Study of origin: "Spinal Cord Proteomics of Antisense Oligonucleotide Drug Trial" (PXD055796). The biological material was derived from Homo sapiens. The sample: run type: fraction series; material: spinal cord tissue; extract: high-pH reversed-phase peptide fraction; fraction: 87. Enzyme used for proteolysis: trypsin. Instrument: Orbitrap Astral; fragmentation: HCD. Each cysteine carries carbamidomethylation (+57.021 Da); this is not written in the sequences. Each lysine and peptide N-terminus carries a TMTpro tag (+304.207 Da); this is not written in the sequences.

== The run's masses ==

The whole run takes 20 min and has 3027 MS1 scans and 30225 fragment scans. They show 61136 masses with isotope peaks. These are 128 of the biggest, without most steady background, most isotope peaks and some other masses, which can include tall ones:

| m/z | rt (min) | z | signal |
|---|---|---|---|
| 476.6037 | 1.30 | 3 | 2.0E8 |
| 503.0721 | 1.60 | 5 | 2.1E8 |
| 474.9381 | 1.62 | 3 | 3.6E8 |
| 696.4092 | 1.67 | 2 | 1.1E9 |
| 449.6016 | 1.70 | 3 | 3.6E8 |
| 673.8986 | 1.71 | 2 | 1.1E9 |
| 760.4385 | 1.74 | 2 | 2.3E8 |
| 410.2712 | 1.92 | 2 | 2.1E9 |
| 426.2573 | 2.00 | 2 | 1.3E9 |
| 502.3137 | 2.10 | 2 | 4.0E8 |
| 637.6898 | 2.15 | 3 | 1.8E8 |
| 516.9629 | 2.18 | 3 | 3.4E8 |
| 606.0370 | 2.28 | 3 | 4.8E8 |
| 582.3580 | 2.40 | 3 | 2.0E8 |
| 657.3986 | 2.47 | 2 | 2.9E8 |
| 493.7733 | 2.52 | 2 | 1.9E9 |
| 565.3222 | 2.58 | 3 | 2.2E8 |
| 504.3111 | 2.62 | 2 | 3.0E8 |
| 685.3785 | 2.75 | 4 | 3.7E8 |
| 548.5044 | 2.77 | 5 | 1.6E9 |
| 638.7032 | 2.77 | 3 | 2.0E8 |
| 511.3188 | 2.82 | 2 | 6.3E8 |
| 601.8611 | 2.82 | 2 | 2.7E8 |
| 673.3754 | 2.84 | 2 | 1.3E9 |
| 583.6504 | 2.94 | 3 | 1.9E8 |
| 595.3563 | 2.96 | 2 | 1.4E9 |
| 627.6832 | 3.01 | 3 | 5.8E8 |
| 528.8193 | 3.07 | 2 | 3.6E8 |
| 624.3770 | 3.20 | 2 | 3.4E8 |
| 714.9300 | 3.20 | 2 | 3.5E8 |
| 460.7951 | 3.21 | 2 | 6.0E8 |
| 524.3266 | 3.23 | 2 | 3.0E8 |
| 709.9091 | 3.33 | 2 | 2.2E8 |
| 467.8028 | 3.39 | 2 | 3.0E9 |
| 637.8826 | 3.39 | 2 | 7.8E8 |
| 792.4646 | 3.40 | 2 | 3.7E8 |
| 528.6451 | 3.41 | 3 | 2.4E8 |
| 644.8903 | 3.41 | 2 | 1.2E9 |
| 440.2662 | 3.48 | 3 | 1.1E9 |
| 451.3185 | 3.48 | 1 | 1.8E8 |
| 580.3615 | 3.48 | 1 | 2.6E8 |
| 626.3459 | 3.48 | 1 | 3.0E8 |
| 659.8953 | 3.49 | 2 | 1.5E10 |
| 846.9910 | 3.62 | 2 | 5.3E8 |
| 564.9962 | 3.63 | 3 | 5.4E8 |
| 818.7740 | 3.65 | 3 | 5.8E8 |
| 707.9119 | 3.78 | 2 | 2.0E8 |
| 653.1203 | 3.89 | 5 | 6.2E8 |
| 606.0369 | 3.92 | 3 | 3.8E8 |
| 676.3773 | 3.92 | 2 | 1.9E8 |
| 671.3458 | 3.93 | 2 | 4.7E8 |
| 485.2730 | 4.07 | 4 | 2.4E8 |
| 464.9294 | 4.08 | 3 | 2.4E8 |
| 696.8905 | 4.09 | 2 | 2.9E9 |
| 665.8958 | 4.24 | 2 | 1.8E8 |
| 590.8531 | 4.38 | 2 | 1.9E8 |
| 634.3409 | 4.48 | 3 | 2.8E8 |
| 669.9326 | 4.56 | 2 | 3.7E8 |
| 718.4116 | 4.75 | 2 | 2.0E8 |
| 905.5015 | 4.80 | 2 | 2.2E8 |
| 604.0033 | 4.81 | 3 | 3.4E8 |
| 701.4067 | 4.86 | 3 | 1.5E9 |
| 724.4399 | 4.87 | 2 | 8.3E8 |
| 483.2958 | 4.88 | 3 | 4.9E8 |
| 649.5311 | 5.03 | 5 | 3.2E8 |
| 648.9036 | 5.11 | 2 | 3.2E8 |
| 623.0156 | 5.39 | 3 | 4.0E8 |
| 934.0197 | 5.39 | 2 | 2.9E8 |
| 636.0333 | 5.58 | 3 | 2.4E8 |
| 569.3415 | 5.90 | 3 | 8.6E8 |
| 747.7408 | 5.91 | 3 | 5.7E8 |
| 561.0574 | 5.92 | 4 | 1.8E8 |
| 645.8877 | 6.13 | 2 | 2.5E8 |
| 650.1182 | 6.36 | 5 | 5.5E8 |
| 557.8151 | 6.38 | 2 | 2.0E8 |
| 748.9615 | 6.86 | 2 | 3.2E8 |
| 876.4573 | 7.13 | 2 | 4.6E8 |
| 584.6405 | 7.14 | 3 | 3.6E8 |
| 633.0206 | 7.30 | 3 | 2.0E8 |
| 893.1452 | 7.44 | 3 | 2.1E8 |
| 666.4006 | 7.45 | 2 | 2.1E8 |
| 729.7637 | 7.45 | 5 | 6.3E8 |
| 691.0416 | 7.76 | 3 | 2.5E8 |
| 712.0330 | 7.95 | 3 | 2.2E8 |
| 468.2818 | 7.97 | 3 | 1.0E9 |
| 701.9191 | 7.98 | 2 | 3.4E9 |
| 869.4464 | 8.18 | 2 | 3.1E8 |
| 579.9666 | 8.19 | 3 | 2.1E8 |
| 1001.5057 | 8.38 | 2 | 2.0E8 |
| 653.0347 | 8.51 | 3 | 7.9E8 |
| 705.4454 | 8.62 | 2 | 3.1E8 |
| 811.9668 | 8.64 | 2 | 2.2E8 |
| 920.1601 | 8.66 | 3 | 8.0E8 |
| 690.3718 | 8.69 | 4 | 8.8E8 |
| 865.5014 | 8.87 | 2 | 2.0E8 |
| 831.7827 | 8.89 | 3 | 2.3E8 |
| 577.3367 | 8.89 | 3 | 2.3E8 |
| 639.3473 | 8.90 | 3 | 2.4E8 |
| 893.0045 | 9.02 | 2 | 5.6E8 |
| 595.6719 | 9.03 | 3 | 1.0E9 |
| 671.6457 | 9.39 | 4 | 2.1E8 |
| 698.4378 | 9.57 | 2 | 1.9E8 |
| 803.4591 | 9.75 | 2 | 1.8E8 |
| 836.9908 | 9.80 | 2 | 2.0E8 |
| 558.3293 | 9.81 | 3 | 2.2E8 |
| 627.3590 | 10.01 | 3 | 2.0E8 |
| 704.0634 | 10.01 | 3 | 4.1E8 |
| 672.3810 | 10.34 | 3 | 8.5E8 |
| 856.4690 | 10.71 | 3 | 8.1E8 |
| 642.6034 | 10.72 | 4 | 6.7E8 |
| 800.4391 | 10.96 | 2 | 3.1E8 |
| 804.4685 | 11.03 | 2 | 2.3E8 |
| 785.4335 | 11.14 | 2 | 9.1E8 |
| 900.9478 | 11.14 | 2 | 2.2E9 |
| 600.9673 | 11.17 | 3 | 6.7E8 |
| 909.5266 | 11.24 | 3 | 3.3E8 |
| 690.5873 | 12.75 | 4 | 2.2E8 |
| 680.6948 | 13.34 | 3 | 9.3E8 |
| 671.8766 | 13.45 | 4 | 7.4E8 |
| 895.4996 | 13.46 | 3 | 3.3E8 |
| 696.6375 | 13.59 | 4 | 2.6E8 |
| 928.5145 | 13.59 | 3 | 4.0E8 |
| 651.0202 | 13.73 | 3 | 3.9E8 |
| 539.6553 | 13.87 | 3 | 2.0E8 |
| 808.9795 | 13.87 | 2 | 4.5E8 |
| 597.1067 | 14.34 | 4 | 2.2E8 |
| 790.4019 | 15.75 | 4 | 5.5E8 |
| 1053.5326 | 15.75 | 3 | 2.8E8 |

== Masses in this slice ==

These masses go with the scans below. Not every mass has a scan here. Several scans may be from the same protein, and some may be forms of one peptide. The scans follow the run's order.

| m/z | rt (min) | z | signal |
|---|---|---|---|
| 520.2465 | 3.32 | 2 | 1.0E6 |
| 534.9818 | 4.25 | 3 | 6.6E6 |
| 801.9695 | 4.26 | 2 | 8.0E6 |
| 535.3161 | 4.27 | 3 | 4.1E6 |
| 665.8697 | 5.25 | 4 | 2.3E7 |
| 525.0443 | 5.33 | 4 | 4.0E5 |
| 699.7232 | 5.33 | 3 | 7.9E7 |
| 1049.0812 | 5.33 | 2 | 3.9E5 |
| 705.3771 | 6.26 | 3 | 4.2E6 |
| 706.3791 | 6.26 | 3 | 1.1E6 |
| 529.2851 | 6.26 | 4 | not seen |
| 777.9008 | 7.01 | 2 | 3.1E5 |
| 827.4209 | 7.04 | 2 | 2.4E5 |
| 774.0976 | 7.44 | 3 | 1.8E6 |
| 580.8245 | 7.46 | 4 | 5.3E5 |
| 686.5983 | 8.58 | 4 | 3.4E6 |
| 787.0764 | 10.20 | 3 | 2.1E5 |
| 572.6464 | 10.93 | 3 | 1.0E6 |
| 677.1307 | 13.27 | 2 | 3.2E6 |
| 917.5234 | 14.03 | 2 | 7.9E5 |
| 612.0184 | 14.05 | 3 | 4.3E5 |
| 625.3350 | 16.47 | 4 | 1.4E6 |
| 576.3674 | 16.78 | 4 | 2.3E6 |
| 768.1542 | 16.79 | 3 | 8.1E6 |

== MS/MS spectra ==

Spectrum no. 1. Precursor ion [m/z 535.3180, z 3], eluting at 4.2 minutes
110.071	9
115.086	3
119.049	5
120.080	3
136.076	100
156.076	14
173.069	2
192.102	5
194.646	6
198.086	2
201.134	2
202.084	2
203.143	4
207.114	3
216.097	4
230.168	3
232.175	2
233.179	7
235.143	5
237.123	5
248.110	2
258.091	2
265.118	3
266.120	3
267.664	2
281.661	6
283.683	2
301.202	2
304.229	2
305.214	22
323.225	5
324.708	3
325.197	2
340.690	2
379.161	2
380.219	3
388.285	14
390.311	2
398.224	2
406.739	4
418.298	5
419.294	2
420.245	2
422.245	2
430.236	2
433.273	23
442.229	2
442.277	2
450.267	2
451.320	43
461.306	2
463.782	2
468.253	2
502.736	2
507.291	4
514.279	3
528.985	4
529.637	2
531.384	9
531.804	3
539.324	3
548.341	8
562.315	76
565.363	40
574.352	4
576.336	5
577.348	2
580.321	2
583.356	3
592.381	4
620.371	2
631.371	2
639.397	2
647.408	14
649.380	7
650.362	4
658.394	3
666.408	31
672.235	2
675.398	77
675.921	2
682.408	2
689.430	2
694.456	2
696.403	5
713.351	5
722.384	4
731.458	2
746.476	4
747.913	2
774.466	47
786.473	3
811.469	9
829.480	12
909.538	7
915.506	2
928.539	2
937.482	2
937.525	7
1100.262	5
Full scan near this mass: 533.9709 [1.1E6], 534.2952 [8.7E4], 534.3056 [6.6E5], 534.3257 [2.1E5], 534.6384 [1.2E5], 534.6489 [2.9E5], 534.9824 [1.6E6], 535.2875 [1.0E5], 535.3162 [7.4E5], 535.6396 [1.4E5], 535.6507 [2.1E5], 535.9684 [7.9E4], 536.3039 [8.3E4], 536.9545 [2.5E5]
What it could be:
  QELVYTNK isolated at M+1 (prob. 0.99)
Peak annotations:
136.076	immonium Y
198.086	internal-TN-H2O
216.097	internal-TN
237.123	internal-YT-CO
265.118	internal-YT
305.214	cleaved tag
325.197	y3-NH3++
379.161	internal-YTN
433.273	b1+
451.320	y1+
548.341	y2-NH3+
562.315	b2+
565.363	y2+
647.408	a3+
649.380	y3-NH3+
666.408	y3+
675.398	b3+
746.476	a4+
774.466	b4+
811.469	y4-H2O+
829.480	y4+
909.538	a5+
928.539	y5+
937.525	b5+

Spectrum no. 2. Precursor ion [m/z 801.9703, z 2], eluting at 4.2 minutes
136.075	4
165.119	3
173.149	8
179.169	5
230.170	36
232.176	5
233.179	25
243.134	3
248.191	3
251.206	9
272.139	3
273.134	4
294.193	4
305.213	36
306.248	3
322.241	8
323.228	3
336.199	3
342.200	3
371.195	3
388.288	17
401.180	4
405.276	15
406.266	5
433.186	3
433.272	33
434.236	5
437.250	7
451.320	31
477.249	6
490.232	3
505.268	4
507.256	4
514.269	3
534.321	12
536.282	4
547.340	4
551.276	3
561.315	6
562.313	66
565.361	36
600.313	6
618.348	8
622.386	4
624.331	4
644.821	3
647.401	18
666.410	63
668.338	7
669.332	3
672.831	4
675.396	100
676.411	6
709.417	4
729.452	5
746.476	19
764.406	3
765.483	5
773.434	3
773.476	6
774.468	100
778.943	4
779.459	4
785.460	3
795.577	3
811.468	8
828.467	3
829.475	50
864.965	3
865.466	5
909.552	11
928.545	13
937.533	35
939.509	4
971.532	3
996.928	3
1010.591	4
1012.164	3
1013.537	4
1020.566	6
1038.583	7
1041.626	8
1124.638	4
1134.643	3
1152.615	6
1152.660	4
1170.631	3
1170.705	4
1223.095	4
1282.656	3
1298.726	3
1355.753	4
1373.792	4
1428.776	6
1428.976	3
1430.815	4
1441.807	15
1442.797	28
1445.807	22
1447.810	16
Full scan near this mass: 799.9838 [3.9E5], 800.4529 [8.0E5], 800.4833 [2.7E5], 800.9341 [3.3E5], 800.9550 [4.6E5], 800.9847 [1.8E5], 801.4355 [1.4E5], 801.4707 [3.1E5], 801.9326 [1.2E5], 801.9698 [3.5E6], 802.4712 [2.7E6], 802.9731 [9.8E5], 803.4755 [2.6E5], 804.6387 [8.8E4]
What it could be:
  QELVYTNK (prob. 0.99)
Peak annotations:
136.075	immonium Y
243.134	internal-EL
305.213	cleaved tag
342.200	internal-ELV
405.276	a1+
433.272	b1+
451.320	y1+
505.268	internal-ELVY
534.321	a2+
562.313	b2+
565.361	y2+
647.401	a3+
666.410	y3+
675.396	b3+
746.476	a4+
774.468	b4+
811.468	y4-H2O+
829.475	y4+
928.545	y5+
937.533	b5+
1010.591	a6+
1020.566	b6-H2O+
1038.583	b6+
1041.626	y6+
1152.615	b7+
1152.660	y7-H2O+

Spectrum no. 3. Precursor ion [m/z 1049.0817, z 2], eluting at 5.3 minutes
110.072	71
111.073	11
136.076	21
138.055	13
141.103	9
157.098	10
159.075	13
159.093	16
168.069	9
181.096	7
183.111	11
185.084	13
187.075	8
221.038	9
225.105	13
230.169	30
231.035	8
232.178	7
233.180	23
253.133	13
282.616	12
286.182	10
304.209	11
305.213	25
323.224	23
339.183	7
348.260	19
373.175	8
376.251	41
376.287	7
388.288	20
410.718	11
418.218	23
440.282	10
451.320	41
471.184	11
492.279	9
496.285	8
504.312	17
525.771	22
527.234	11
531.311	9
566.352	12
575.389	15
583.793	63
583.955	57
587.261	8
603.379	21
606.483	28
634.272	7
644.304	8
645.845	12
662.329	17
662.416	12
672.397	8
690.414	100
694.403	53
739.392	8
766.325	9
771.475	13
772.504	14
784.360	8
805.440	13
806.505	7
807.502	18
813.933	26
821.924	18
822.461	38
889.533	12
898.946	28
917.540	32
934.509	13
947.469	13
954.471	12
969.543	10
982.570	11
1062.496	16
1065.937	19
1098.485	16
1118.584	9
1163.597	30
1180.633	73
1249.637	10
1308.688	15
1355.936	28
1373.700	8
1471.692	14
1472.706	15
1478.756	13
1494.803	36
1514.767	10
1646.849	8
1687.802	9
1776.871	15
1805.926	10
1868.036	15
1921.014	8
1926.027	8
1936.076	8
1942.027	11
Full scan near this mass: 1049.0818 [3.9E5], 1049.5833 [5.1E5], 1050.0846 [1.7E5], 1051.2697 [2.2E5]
What it could be:
  AQVSVQPNFQQDK (prob. 0.99)
Peak annotations:
305.213	cleaved tag
348.260	a1+
376.251	b1+
451.320	y1+
504.312	b2+
566.352	y2+
575.389	a3+
603.379	b3+
645.845	y8-H2O++
662.416	a4+
672.397	b4-H2O+
690.414	b4+
694.403	y3+
739.392	y10-NH3++
771.475	b5-H2O+
805.440	y4-NH3+
822.461	y4+
917.540	b6+
969.543	y5+
1163.597	y7-NH3+
1180.633	y7+
1308.688	y8+
1494.803	y10+
1646.849	b12+

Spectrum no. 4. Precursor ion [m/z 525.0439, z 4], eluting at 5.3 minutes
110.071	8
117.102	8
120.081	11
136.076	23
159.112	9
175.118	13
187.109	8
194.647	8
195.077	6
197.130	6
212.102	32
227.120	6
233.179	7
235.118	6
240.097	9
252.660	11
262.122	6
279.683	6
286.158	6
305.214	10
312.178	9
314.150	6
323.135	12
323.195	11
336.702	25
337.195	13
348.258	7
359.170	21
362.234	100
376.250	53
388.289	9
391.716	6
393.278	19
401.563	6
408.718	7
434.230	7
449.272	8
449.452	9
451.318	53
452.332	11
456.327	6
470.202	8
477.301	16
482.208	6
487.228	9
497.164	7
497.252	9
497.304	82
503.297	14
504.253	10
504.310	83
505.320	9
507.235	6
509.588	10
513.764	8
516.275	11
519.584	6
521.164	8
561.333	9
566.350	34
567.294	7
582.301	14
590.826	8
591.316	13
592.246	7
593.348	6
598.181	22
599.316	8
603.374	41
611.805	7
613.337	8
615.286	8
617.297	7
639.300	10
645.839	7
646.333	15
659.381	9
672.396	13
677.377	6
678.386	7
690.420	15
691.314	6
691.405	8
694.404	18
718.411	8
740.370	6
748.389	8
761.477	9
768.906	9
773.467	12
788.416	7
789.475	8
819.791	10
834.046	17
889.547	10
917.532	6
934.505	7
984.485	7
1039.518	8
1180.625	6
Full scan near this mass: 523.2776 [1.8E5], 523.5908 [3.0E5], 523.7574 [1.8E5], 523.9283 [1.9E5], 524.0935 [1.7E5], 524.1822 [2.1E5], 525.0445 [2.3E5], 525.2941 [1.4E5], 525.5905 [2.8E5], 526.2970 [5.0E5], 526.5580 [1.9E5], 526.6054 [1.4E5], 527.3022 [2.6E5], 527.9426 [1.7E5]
Same neutral mass as scan 3, at another charge and at about the same time. The peaks in common include scan 3's b2+, b3+, b4+, b6+, y1+, y2+, y3+ and y7+.
What it could be:
  AQVSVQPNFQQDK (prob. 0.99)
Peak annotations:
120.081	immonium F
305.214	cleaved tag
348.258	a1+
359.170	internal-PNF
376.250	b1+
451.318	y1+
487.228	internal-QPNF
504.310	b2+
566.350	y2+
582.301	y7-NH3++
590.826	y7++
603.374	b3+
615.286	internal-PNFQQ
645.839	y8-H2O++
646.333	y8-NH3++
672.396	b4-H2O+
677.377	y3-NH3+
690.420	b4+
694.404	y3+
761.477	a5+
788.416	y11-H2O++
789.475	b5+
917.532	b6+
1180.625	y7+

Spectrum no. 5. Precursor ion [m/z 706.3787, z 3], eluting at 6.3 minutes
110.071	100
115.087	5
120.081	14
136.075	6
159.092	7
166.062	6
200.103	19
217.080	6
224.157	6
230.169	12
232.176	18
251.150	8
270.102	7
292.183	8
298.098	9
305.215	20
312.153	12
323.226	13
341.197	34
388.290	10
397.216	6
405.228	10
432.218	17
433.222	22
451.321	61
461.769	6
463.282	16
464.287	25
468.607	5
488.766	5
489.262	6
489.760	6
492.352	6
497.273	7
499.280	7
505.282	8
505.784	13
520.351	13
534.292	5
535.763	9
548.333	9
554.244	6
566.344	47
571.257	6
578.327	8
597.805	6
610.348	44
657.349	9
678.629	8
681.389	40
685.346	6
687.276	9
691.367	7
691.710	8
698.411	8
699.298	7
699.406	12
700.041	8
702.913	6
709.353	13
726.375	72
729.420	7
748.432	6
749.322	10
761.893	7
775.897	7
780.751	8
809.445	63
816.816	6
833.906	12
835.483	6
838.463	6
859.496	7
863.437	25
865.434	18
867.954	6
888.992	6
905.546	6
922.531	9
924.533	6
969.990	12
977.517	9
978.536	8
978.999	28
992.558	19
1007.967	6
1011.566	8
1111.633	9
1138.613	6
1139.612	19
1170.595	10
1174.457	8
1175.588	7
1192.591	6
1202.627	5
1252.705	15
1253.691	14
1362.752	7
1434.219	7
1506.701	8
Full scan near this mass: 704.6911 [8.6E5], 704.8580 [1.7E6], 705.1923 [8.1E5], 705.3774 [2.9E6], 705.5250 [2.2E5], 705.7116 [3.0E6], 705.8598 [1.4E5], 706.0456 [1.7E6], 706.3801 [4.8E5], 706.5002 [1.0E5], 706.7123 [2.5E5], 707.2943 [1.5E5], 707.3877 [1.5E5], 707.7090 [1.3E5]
What it could be:
  GTFAQLSELHCDK isolated at M+3 (prob. 0.99)
Peak annotations:
110.071	immonium H
120.081	immonium F
200.103	internal-AQ
217.080	internal-SE
251.150	internal-LH
270.102	internal-HC-CO
298.098	internal-HC
305.215	cleaved tag
432.218	y4++
451.321	y1+
463.282	b2+
488.766	y5++
548.333	y2-H2O+
566.344	y2+
610.348	b3+
681.389	b4+
709.353	y3-NH3+
726.375	y3+
809.445	b5+
863.437	y4+
867.954	y12-H2O++
922.531	b6+
1138.613	b8+
1139.612	b8+ M+1
1192.591	y7+

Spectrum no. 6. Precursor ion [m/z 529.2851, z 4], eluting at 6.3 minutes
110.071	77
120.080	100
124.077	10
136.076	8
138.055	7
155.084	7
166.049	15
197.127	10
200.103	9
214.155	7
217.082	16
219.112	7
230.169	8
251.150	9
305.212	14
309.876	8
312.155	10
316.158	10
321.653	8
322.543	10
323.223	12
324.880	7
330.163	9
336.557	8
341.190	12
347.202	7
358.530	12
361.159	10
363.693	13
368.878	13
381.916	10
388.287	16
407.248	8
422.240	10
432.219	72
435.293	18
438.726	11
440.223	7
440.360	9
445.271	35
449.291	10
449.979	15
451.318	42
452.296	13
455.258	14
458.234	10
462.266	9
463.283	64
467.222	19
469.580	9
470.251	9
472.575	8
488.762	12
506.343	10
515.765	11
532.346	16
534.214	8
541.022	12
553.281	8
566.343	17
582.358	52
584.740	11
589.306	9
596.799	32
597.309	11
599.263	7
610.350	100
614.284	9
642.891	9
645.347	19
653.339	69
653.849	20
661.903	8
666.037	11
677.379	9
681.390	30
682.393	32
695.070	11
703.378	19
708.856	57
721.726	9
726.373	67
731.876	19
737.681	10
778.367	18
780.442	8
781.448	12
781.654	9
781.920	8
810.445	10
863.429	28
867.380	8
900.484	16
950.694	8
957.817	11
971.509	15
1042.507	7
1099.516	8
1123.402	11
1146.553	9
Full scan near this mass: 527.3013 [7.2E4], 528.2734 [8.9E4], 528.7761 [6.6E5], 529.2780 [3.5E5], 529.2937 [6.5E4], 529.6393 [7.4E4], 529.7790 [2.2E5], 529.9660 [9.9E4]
What it could be:
  GTFAQLSELHCDK (prob. 0.99)
Peak annotations:
110.071	immonium H
120.080	immonium F
200.103	internal-AQ
217.082	internal-SE
219.112	internal-FA
251.150	internal-LH
305.212	cleaved tag
312.155	internal-LSE-H2O
330.163	internal-LSE
363.693	y3++
432.219	y4++
435.293	a2+
445.271	b2-H2O+
451.318	y1+
463.283	b2+
467.222	internal-SELH
488.762	y5++
553.281	y6++
566.343	y2+
582.358	a3+
596.799	y7++
610.350	b3+
653.339	y8++
681.390	b4+
708.856	y9-NH3++
726.373	y3+
863.429	y4+

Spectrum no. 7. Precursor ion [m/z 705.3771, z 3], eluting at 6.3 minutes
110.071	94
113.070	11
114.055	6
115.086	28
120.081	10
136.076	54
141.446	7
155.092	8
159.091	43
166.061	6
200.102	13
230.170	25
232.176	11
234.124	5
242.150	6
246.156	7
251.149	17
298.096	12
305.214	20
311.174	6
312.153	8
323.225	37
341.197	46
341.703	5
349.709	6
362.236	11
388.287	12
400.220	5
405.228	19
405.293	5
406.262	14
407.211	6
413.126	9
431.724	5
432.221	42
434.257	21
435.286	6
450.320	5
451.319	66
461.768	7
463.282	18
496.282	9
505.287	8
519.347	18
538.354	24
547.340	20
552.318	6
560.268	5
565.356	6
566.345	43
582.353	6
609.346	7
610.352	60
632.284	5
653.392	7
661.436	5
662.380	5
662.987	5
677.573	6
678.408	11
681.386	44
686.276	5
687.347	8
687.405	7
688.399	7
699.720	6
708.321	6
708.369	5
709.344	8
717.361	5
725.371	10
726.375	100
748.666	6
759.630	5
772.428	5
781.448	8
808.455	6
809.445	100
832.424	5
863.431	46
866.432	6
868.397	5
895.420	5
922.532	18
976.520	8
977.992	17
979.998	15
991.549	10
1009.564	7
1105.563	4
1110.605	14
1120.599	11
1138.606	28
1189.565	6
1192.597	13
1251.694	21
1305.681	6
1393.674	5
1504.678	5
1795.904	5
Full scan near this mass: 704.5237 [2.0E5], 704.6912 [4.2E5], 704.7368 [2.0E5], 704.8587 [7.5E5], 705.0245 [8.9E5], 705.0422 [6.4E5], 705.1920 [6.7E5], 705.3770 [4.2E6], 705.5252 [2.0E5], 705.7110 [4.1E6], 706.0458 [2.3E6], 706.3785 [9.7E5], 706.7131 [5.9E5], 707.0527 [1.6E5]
Same neutral mass as scan 6, at another charge and at about the same time. Shared peaks include scan 6's b2+, b3+, b4+, y1+, y2+, y3+, y4+ and y4++.
What it could be:
  GTFAQLSELHCDK (prob. 0.99)
Peak annotations:
110.071	immonium H
120.081	immonium F
200.102	internal-AQ
242.150	internal-QL
251.149	internal-LH
298.096	internal-HC
305.214	cleaved tag
362.236	b1+
400.220	internal-AQLS
413.126	internal-HCD
432.221	y4++
435.286	a2+
451.319	y1+
463.282	b2+
566.345	y2+
582.353	a3+
610.352	b3+
653.392	a4+
681.386	b4+
708.369	y3-H2O+
709.344	y3-NH3+
726.375	y3+
781.448	a5+
809.445	b5+
863.431	y4+
922.532	b6+
976.520	y5+
991.549	b7-H2O+
1009.564	b7+
1105.563	y6+
1110.605	a8+
1120.599	b8-H2O+
1138.606	b8+
1192.597	y7+
1251.694	b9+
1305.681	y8+

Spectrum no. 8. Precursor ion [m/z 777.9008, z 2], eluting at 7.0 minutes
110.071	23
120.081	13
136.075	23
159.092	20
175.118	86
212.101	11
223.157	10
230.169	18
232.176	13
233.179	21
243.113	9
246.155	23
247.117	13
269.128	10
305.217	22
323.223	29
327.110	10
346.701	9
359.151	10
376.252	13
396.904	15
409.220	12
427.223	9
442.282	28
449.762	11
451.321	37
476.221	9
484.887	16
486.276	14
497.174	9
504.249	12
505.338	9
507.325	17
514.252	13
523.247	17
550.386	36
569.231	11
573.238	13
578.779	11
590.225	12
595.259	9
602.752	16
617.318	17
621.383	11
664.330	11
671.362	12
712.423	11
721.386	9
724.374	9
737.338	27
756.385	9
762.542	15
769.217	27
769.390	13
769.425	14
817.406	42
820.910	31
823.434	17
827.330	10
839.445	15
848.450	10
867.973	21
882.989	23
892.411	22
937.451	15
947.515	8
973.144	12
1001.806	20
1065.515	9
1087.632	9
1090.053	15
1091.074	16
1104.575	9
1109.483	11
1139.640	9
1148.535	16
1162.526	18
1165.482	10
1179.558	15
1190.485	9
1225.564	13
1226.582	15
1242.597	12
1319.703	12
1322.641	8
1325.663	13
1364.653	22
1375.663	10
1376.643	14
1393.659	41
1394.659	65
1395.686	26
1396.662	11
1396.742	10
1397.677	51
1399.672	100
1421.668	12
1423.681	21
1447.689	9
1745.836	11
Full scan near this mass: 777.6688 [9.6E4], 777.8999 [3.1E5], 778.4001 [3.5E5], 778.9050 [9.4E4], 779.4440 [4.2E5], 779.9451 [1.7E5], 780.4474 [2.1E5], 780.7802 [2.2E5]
What it could be:
  ANQISFNWDR (prob. 0.90)
Peak annotations:
120.081	immonium F
159.092	immonium W
175.118	y1+
305.217	cleaved tag
376.252	b1+
476.221	y3+
573.238	y4-NH3+
737.338	y5+
769.390	p-NH3++
937.451	y7+
947.515	b6-H2O+
1065.515	y8+
1162.526	y9-NH3+
1179.558	y9+

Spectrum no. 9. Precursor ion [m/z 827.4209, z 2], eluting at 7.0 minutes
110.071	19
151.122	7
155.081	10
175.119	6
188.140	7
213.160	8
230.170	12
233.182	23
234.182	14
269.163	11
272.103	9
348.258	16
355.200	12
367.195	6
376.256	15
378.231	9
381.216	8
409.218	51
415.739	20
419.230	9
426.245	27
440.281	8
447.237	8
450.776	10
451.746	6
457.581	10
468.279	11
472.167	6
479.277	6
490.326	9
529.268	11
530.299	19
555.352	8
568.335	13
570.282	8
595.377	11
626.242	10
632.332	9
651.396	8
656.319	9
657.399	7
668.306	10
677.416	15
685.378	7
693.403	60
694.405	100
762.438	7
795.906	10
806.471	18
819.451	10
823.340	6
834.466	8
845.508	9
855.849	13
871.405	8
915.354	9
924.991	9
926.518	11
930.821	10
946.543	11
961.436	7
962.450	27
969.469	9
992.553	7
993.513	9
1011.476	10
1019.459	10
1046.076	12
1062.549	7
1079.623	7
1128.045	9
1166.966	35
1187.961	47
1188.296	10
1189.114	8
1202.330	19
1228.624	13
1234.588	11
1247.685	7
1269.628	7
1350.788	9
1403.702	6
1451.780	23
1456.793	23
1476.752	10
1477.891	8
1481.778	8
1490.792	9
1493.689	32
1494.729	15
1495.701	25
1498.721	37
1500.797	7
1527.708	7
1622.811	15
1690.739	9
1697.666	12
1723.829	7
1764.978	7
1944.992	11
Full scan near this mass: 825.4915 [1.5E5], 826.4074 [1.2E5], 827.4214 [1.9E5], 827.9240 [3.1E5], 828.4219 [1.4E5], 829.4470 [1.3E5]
What it could be:
  AFYCDGPLPGPR (prob. 0.90)
Peak annotations:
175.119	y1+
348.258	a1+
409.218	y4-NH3+
426.245	y4+
693.403	y7+
961.436	b5+

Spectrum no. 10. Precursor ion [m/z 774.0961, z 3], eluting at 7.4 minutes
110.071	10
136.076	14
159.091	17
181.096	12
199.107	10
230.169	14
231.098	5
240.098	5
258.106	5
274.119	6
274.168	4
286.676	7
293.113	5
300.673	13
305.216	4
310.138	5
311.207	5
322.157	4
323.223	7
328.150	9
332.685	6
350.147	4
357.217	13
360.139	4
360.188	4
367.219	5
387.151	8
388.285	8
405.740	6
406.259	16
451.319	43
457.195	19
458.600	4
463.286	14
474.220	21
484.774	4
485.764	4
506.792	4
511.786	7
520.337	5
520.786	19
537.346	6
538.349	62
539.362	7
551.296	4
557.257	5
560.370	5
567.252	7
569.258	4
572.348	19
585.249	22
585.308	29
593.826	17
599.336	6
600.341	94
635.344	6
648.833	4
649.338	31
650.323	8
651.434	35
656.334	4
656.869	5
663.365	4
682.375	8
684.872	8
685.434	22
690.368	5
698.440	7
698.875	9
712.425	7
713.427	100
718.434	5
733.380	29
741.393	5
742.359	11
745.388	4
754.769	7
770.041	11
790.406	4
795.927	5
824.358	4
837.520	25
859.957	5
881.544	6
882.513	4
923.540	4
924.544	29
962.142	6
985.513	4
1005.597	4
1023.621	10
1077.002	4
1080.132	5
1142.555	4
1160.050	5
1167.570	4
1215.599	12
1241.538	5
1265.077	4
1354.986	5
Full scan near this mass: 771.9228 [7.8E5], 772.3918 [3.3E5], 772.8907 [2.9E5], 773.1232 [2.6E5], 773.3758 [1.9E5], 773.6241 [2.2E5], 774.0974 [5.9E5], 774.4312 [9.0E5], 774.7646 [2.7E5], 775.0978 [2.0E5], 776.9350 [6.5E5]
What it could be:
  TGHIPTEEQVSWLSK (prob. 0.99)
Peak annotations:
110.071	immonium H
159.091	immonium W
181.096	internal-PT-H2O
199.107	internal-PT
231.098	internal-TE
240.098	internal-EQ-H2O
258.106	internal-EQ
274.119	internal-SW
300.673	b3++
305.216	cleaved tag
310.138	internal-PTE-H2O
328.150	internal-PTE
357.217	b4++
360.139	internal-TEE
387.151	internal-EEQ
405.740	b5++
406.259	b1+
451.319	y1+
457.195	internal-PTEE
463.286	b2+
511.786	b7-H2O++
520.337	y2-H2O+
520.786	b7++
538.349	y2+
572.348	a3+
585.249	internal-PTEEQ
585.308	b8++
600.341	b3+
649.338	b9++
651.434	y3+
685.434	a4+
690.368	b10-NH3++
698.875	b10++
713.427	b4+
733.380	b11-H2O++
795.927	y11-NH3++
837.520	y4+
924.544	y5+
1005.597	y6-H2O+
1023.621	y6+

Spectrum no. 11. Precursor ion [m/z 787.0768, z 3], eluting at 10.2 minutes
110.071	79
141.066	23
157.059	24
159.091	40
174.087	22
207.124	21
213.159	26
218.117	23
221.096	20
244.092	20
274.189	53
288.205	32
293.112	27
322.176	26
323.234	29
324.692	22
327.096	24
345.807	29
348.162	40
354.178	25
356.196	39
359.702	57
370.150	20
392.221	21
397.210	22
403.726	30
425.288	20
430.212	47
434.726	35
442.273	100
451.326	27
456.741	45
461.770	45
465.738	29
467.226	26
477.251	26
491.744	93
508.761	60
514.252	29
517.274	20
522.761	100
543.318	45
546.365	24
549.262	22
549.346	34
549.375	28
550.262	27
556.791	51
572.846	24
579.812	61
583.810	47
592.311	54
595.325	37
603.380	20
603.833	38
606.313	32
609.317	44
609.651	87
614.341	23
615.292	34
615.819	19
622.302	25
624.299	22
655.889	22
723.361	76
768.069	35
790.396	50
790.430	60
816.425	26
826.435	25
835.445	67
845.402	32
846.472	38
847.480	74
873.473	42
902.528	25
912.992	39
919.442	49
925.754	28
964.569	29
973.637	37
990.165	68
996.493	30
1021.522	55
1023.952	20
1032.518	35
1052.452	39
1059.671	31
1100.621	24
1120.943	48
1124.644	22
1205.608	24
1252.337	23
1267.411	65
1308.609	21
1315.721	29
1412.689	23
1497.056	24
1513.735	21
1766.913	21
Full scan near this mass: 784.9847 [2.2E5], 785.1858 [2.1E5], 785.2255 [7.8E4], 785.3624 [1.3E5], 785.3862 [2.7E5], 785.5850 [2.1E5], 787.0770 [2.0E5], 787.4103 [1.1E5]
What it could be:
  HTWSNNLAVLECLQDVR (prob. 0.99)
Peak annotations:
110.071	immonium H
159.091	immonium W
274.189	y2+
356.196	b3-H2O++
442.273	b1+
456.741	b5-H2O++
465.738	b5++
514.252	b6-NH3++
517.274	y4+
522.761	b6++
543.318	b2+
606.313	b8-NH3++
790.396	y6+
816.425	b4+
919.442	y7+
1032.518	y8+
1315.721	y11+

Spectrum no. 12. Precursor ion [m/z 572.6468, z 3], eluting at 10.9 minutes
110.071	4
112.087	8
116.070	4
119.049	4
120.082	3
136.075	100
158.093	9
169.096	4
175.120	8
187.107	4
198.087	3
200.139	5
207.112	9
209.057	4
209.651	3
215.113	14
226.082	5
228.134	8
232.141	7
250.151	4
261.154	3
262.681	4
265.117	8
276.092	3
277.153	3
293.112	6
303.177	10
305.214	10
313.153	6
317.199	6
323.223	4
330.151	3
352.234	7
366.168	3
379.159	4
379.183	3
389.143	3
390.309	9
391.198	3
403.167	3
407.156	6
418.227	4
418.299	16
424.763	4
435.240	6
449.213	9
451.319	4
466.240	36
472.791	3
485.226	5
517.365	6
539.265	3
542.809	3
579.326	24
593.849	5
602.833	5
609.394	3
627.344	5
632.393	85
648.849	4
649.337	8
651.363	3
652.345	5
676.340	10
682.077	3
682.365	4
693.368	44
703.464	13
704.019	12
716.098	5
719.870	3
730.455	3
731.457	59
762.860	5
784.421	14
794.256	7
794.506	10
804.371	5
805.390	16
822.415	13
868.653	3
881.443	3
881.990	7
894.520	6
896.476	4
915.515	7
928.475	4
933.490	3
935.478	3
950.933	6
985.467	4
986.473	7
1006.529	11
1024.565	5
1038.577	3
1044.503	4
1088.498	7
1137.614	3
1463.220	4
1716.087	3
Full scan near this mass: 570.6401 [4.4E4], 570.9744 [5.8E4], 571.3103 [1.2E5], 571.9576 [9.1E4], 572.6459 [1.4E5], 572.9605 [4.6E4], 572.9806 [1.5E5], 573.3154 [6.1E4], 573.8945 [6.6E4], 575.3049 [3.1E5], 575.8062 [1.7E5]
What it could be:
  IVDVYENLYAGR (prob. 0.99)
Peak annotations:
112.087	immonium R-NH3
136.075	immonium Y
158.093	y1-NH3+
175.120	y1+
200.139	internal-NL-CO
215.113	y2-NH3+
228.134	internal-NL
232.141	y2+
265.117	internal-YE-CO
277.153	internal-LY
293.112	internal-YE
303.177	y3+
305.214	cleaved tag
389.143	internal-YEN-H2O
390.309	a1+
391.198	internal-NLY
407.156	internal-YEN
418.299	b1+
449.213	y4-NH3+
466.240	y4+
517.365	b2+
579.326	y5+
632.393	b3+
676.340	y6-NH3+
693.368	y6+
703.464	a4+
731.457	b4+
805.390	y7-NH3+
822.415	y7+
894.520	b5+
985.467	y8+
1137.614	b7+

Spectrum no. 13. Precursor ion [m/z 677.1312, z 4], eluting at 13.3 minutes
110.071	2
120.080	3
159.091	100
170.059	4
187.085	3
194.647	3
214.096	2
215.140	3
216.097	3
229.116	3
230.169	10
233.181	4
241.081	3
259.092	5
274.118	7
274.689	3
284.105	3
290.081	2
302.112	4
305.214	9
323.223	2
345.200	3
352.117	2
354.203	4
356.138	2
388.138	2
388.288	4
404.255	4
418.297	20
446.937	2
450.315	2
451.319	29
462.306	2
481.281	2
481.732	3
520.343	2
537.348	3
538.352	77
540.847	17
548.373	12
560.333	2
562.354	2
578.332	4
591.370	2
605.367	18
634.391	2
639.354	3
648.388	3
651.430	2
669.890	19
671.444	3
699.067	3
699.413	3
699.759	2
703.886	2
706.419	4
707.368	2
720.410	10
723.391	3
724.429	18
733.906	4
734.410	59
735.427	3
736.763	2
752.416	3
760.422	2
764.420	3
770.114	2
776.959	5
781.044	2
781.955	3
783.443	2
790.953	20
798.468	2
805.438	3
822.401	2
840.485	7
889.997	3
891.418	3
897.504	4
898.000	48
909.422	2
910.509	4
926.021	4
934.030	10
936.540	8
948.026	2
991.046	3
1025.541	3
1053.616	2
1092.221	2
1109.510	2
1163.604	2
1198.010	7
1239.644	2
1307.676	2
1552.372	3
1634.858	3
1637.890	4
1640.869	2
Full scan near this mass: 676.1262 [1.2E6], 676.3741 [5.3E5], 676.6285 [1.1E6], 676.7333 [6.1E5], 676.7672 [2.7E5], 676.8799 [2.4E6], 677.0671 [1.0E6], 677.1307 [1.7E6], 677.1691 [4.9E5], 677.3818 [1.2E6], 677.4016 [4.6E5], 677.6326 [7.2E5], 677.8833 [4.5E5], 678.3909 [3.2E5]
What it could be:
  LTEKEEEIVDWWSK isolated at M+1 (prob. 0.99)
Peak annotations:
159.091	immonium W
241.081	internal-EE-H2O
259.092	internal-EE
274.118	internal-WS
302.112	internal-DW
305.214	cleaved tag
354.203	y3-NH3++
418.297	b1+
451.319	y1+
520.343	y2-H2O+
538.352	y2+
540.847	b4++
562.354	internal-EK
605.367	b5++
648.388	b3+
669.890	b6++
706.419	y3-H2O+
724.429	y3+
734.410	b7++
781.955	b8-H2O++
790.953	b8++
840.485	b9++
898.000	b10++
910.509	y4+
991.046	b11++
1025.541	y5+

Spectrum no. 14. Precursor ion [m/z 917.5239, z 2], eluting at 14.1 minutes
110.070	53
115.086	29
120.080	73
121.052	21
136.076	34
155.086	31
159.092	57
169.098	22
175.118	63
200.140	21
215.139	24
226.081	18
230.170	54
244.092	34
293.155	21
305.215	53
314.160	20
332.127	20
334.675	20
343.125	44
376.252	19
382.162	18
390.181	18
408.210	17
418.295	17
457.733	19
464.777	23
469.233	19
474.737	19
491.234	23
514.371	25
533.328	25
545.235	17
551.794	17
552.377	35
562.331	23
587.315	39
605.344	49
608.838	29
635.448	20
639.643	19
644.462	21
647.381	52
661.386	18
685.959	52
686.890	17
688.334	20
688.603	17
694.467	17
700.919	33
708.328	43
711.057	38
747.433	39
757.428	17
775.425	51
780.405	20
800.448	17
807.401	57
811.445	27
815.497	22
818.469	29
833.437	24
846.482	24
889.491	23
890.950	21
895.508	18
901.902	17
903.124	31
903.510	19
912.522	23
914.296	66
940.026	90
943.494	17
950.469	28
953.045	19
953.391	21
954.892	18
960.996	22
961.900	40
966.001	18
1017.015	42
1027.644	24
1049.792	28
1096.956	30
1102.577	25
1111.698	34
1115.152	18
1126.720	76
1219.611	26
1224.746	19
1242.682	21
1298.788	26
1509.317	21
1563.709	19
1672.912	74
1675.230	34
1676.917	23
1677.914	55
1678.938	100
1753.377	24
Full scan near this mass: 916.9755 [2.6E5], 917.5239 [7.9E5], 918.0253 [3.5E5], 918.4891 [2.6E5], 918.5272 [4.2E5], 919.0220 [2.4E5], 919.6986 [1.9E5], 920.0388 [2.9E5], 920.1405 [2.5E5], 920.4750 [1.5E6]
What it could be:
  ACGDVLVTAELILR (prob. 0.90)
Peak annotations:
175.118	y1+
305.215	cleaved tag
376.252	b1+
514.371	y4+
708.328	b4+
807.401	b5+
815.497	y7+
1027.644	y9+
1102.577	b8-H2O+
1126.720	y10+
1298.788	y12+

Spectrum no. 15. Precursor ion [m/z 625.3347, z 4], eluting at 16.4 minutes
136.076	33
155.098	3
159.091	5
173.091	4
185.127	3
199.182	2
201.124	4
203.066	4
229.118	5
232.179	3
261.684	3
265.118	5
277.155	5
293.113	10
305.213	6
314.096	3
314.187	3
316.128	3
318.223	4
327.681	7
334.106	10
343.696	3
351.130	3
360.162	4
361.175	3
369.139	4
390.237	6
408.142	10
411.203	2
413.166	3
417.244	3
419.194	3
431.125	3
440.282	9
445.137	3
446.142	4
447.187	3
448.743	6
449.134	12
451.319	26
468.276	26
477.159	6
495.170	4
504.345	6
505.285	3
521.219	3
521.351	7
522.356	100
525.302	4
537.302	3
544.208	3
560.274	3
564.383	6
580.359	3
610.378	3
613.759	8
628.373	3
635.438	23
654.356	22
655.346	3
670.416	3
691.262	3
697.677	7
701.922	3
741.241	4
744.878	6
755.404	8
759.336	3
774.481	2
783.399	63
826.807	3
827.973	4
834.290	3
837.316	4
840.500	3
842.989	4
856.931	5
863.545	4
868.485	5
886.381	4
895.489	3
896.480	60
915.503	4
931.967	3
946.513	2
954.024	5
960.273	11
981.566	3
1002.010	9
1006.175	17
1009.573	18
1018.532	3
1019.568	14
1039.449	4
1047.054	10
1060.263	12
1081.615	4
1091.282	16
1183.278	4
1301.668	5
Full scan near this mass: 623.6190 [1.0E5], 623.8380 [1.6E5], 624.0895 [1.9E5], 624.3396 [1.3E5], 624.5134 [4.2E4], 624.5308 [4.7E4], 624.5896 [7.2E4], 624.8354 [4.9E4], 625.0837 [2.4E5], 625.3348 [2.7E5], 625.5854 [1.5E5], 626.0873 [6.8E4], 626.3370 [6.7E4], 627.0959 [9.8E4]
What it could be:
  YWELIYEDSMDLIAK isolated at M+1 (prob. 0.99)
Peak annotations:
136.076	immonium Y
159.091	immonium W
185.127	internal-IA
201.124	internal-DL-CO
203.066	internal-DS
229.118	internal-DL
261.684	y2++
265.118	internal-YE-CO
277.155	internal-IY
293.113	internal-YE
305.213	cleaved tag
316.128	internal-WE
318.223	y3++
334.106	internal-DSM
390.237	internal-LIY
408.142	internal-YED
440.282	a1+
447.187	internal-SMDL
449.134	internal-DSMD
451.319	y1+
468.276	b1+
495.170	internal-YEDS
504.345	y2-H2O+
521.219	internal-IYED
522.356	y2+
635.438	y3+
654.356	b2+
744.878	y10++
755.404	a3+
783.399	b3+
863.545	y5+
868.485	a4+
896.480	b4+
981.566	a5+
1009.573	b5+
1081.615	y7+
1301.668	b7+

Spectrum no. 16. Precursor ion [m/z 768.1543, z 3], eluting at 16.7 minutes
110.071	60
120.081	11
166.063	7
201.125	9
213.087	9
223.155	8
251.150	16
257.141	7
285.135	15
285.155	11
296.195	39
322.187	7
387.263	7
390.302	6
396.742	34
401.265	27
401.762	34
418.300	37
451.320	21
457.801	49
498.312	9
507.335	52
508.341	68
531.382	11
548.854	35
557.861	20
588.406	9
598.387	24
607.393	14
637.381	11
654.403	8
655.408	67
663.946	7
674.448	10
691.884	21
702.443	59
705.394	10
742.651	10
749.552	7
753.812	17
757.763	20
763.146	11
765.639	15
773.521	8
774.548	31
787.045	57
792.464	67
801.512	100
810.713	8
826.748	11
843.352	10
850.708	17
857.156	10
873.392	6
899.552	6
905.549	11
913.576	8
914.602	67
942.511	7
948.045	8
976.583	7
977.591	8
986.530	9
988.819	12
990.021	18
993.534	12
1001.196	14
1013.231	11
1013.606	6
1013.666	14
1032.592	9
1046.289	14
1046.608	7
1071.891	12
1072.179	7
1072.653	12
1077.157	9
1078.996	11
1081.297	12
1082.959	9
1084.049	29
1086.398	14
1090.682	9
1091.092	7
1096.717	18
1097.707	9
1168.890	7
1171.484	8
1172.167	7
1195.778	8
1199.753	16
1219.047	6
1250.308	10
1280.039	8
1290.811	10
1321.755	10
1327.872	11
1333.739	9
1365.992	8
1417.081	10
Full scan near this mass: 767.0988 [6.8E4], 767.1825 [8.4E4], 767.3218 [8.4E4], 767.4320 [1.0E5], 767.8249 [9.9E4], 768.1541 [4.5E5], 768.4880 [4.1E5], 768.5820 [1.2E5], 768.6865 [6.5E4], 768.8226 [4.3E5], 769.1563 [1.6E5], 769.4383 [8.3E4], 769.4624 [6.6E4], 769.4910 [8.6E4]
What it could be:
  LLGNVLVTVLAIHFGK (prob. 0.99)
Peak annotations:
110.071	immonium H
120.081	immonium F
285.155	internal-LGN
322.187	internal-AIH
390.302	a1+
396.742	y4++
418.300	b1+
451.320	y1+
508.341	y2+
531.382	b2+
588.406	b3+
655.408	y3+
674.448	a4+
702.443	b4+
773.521	a5+
792.464	y4+
801.512	b5+
905.549	y5+
914.602	b6+
976.583	y6+
977.591	y6+ M+1
1013.666	b7+
1072.653	y7-NH3+
1096.717	b8-H2O+
1097.707	b8-NH3+
1195.778	b9-H2O+

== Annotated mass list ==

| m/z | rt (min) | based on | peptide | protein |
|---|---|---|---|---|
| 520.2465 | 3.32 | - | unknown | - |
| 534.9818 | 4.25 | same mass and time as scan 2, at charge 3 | QELVYTNK | OPTN |
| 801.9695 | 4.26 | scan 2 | QELVYTNK | OPTN |
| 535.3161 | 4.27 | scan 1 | QELVYTNK isolated at M+1 | OPTN |
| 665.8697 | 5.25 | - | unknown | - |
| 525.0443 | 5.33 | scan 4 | AQVSVQPNFQQDK | PTGDS |
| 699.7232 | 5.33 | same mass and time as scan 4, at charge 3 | AQVSVQPNFQQDK | PTGDS |
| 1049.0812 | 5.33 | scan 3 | AQVSVQPNFQQDK | PTGDS |
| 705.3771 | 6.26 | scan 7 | GTFAQLSELHCDK | HBG2 (or a close relative) |
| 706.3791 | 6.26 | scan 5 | GTFAQLSELHCDK isolated at M+3 | HBG2 (or a close relative) |
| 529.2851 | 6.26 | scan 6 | GTFAQLSELHCDK | HBG2 (or a close relative) |
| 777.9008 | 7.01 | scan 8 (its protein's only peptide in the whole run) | ANQISFNWDR | KIDINS220 (rests on one peptide) |
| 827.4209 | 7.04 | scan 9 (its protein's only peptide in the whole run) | AFYCDGPLPGPR | AJM1 (rests on one peptide) |
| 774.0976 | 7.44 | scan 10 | TGHIPTEEQVSWLSK | CS |
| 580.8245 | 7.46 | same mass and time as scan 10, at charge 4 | TGHIPTEEQVSWLSK | CS |
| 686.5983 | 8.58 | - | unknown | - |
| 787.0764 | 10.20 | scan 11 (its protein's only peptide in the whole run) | HTWSNNLAVLECLQDVR | GLG1 (rests on one peptide) |
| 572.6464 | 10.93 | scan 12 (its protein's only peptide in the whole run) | IVDVYENLYAGR | MAPKAPK2 (rests on one peptide) |
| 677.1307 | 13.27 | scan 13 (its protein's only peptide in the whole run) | LTEKEEEIVDWWSK isolated at M+1 | MYOF (rests on one peptide) |
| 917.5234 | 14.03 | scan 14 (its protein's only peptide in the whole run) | ACGDVLVTAELILR | MYOF (rests on one peptide) |
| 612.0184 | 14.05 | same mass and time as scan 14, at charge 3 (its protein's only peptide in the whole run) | ACGDVLVTAELILR | MYOF (rests on one peptide) |
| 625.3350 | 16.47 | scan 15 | YWELIYEDSMDLIAK isolated at M+1 | CS |
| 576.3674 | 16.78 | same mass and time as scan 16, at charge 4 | LLGNVLVTVLAIHFGK | HBG2 (or a close relative) |
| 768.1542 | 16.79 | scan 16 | LLGNVLVTVLAIHFGK | HBG2 (or a close relative) |

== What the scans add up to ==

- Scans 5, 6, 7 and 16: 2 peptides of Hemoglobin subunit gamma-2 (HBG2, P69892). These scans cover residues 84-96 and 106-121 of its 147 residues. Each could also come from a close relative.
- Scans 10 and 15: 2 peptides of Citrate synthase, mitochondrial (CS, O75390). These scans cover residues 125-139 and 194-208 of its 466 residues.
- Scans 13 and 14: 2 peptides of Myoferlin (MYOF, Q9NZM1). These scans cover residues 1259-1272 and 1443-1456 of its 2061 residues.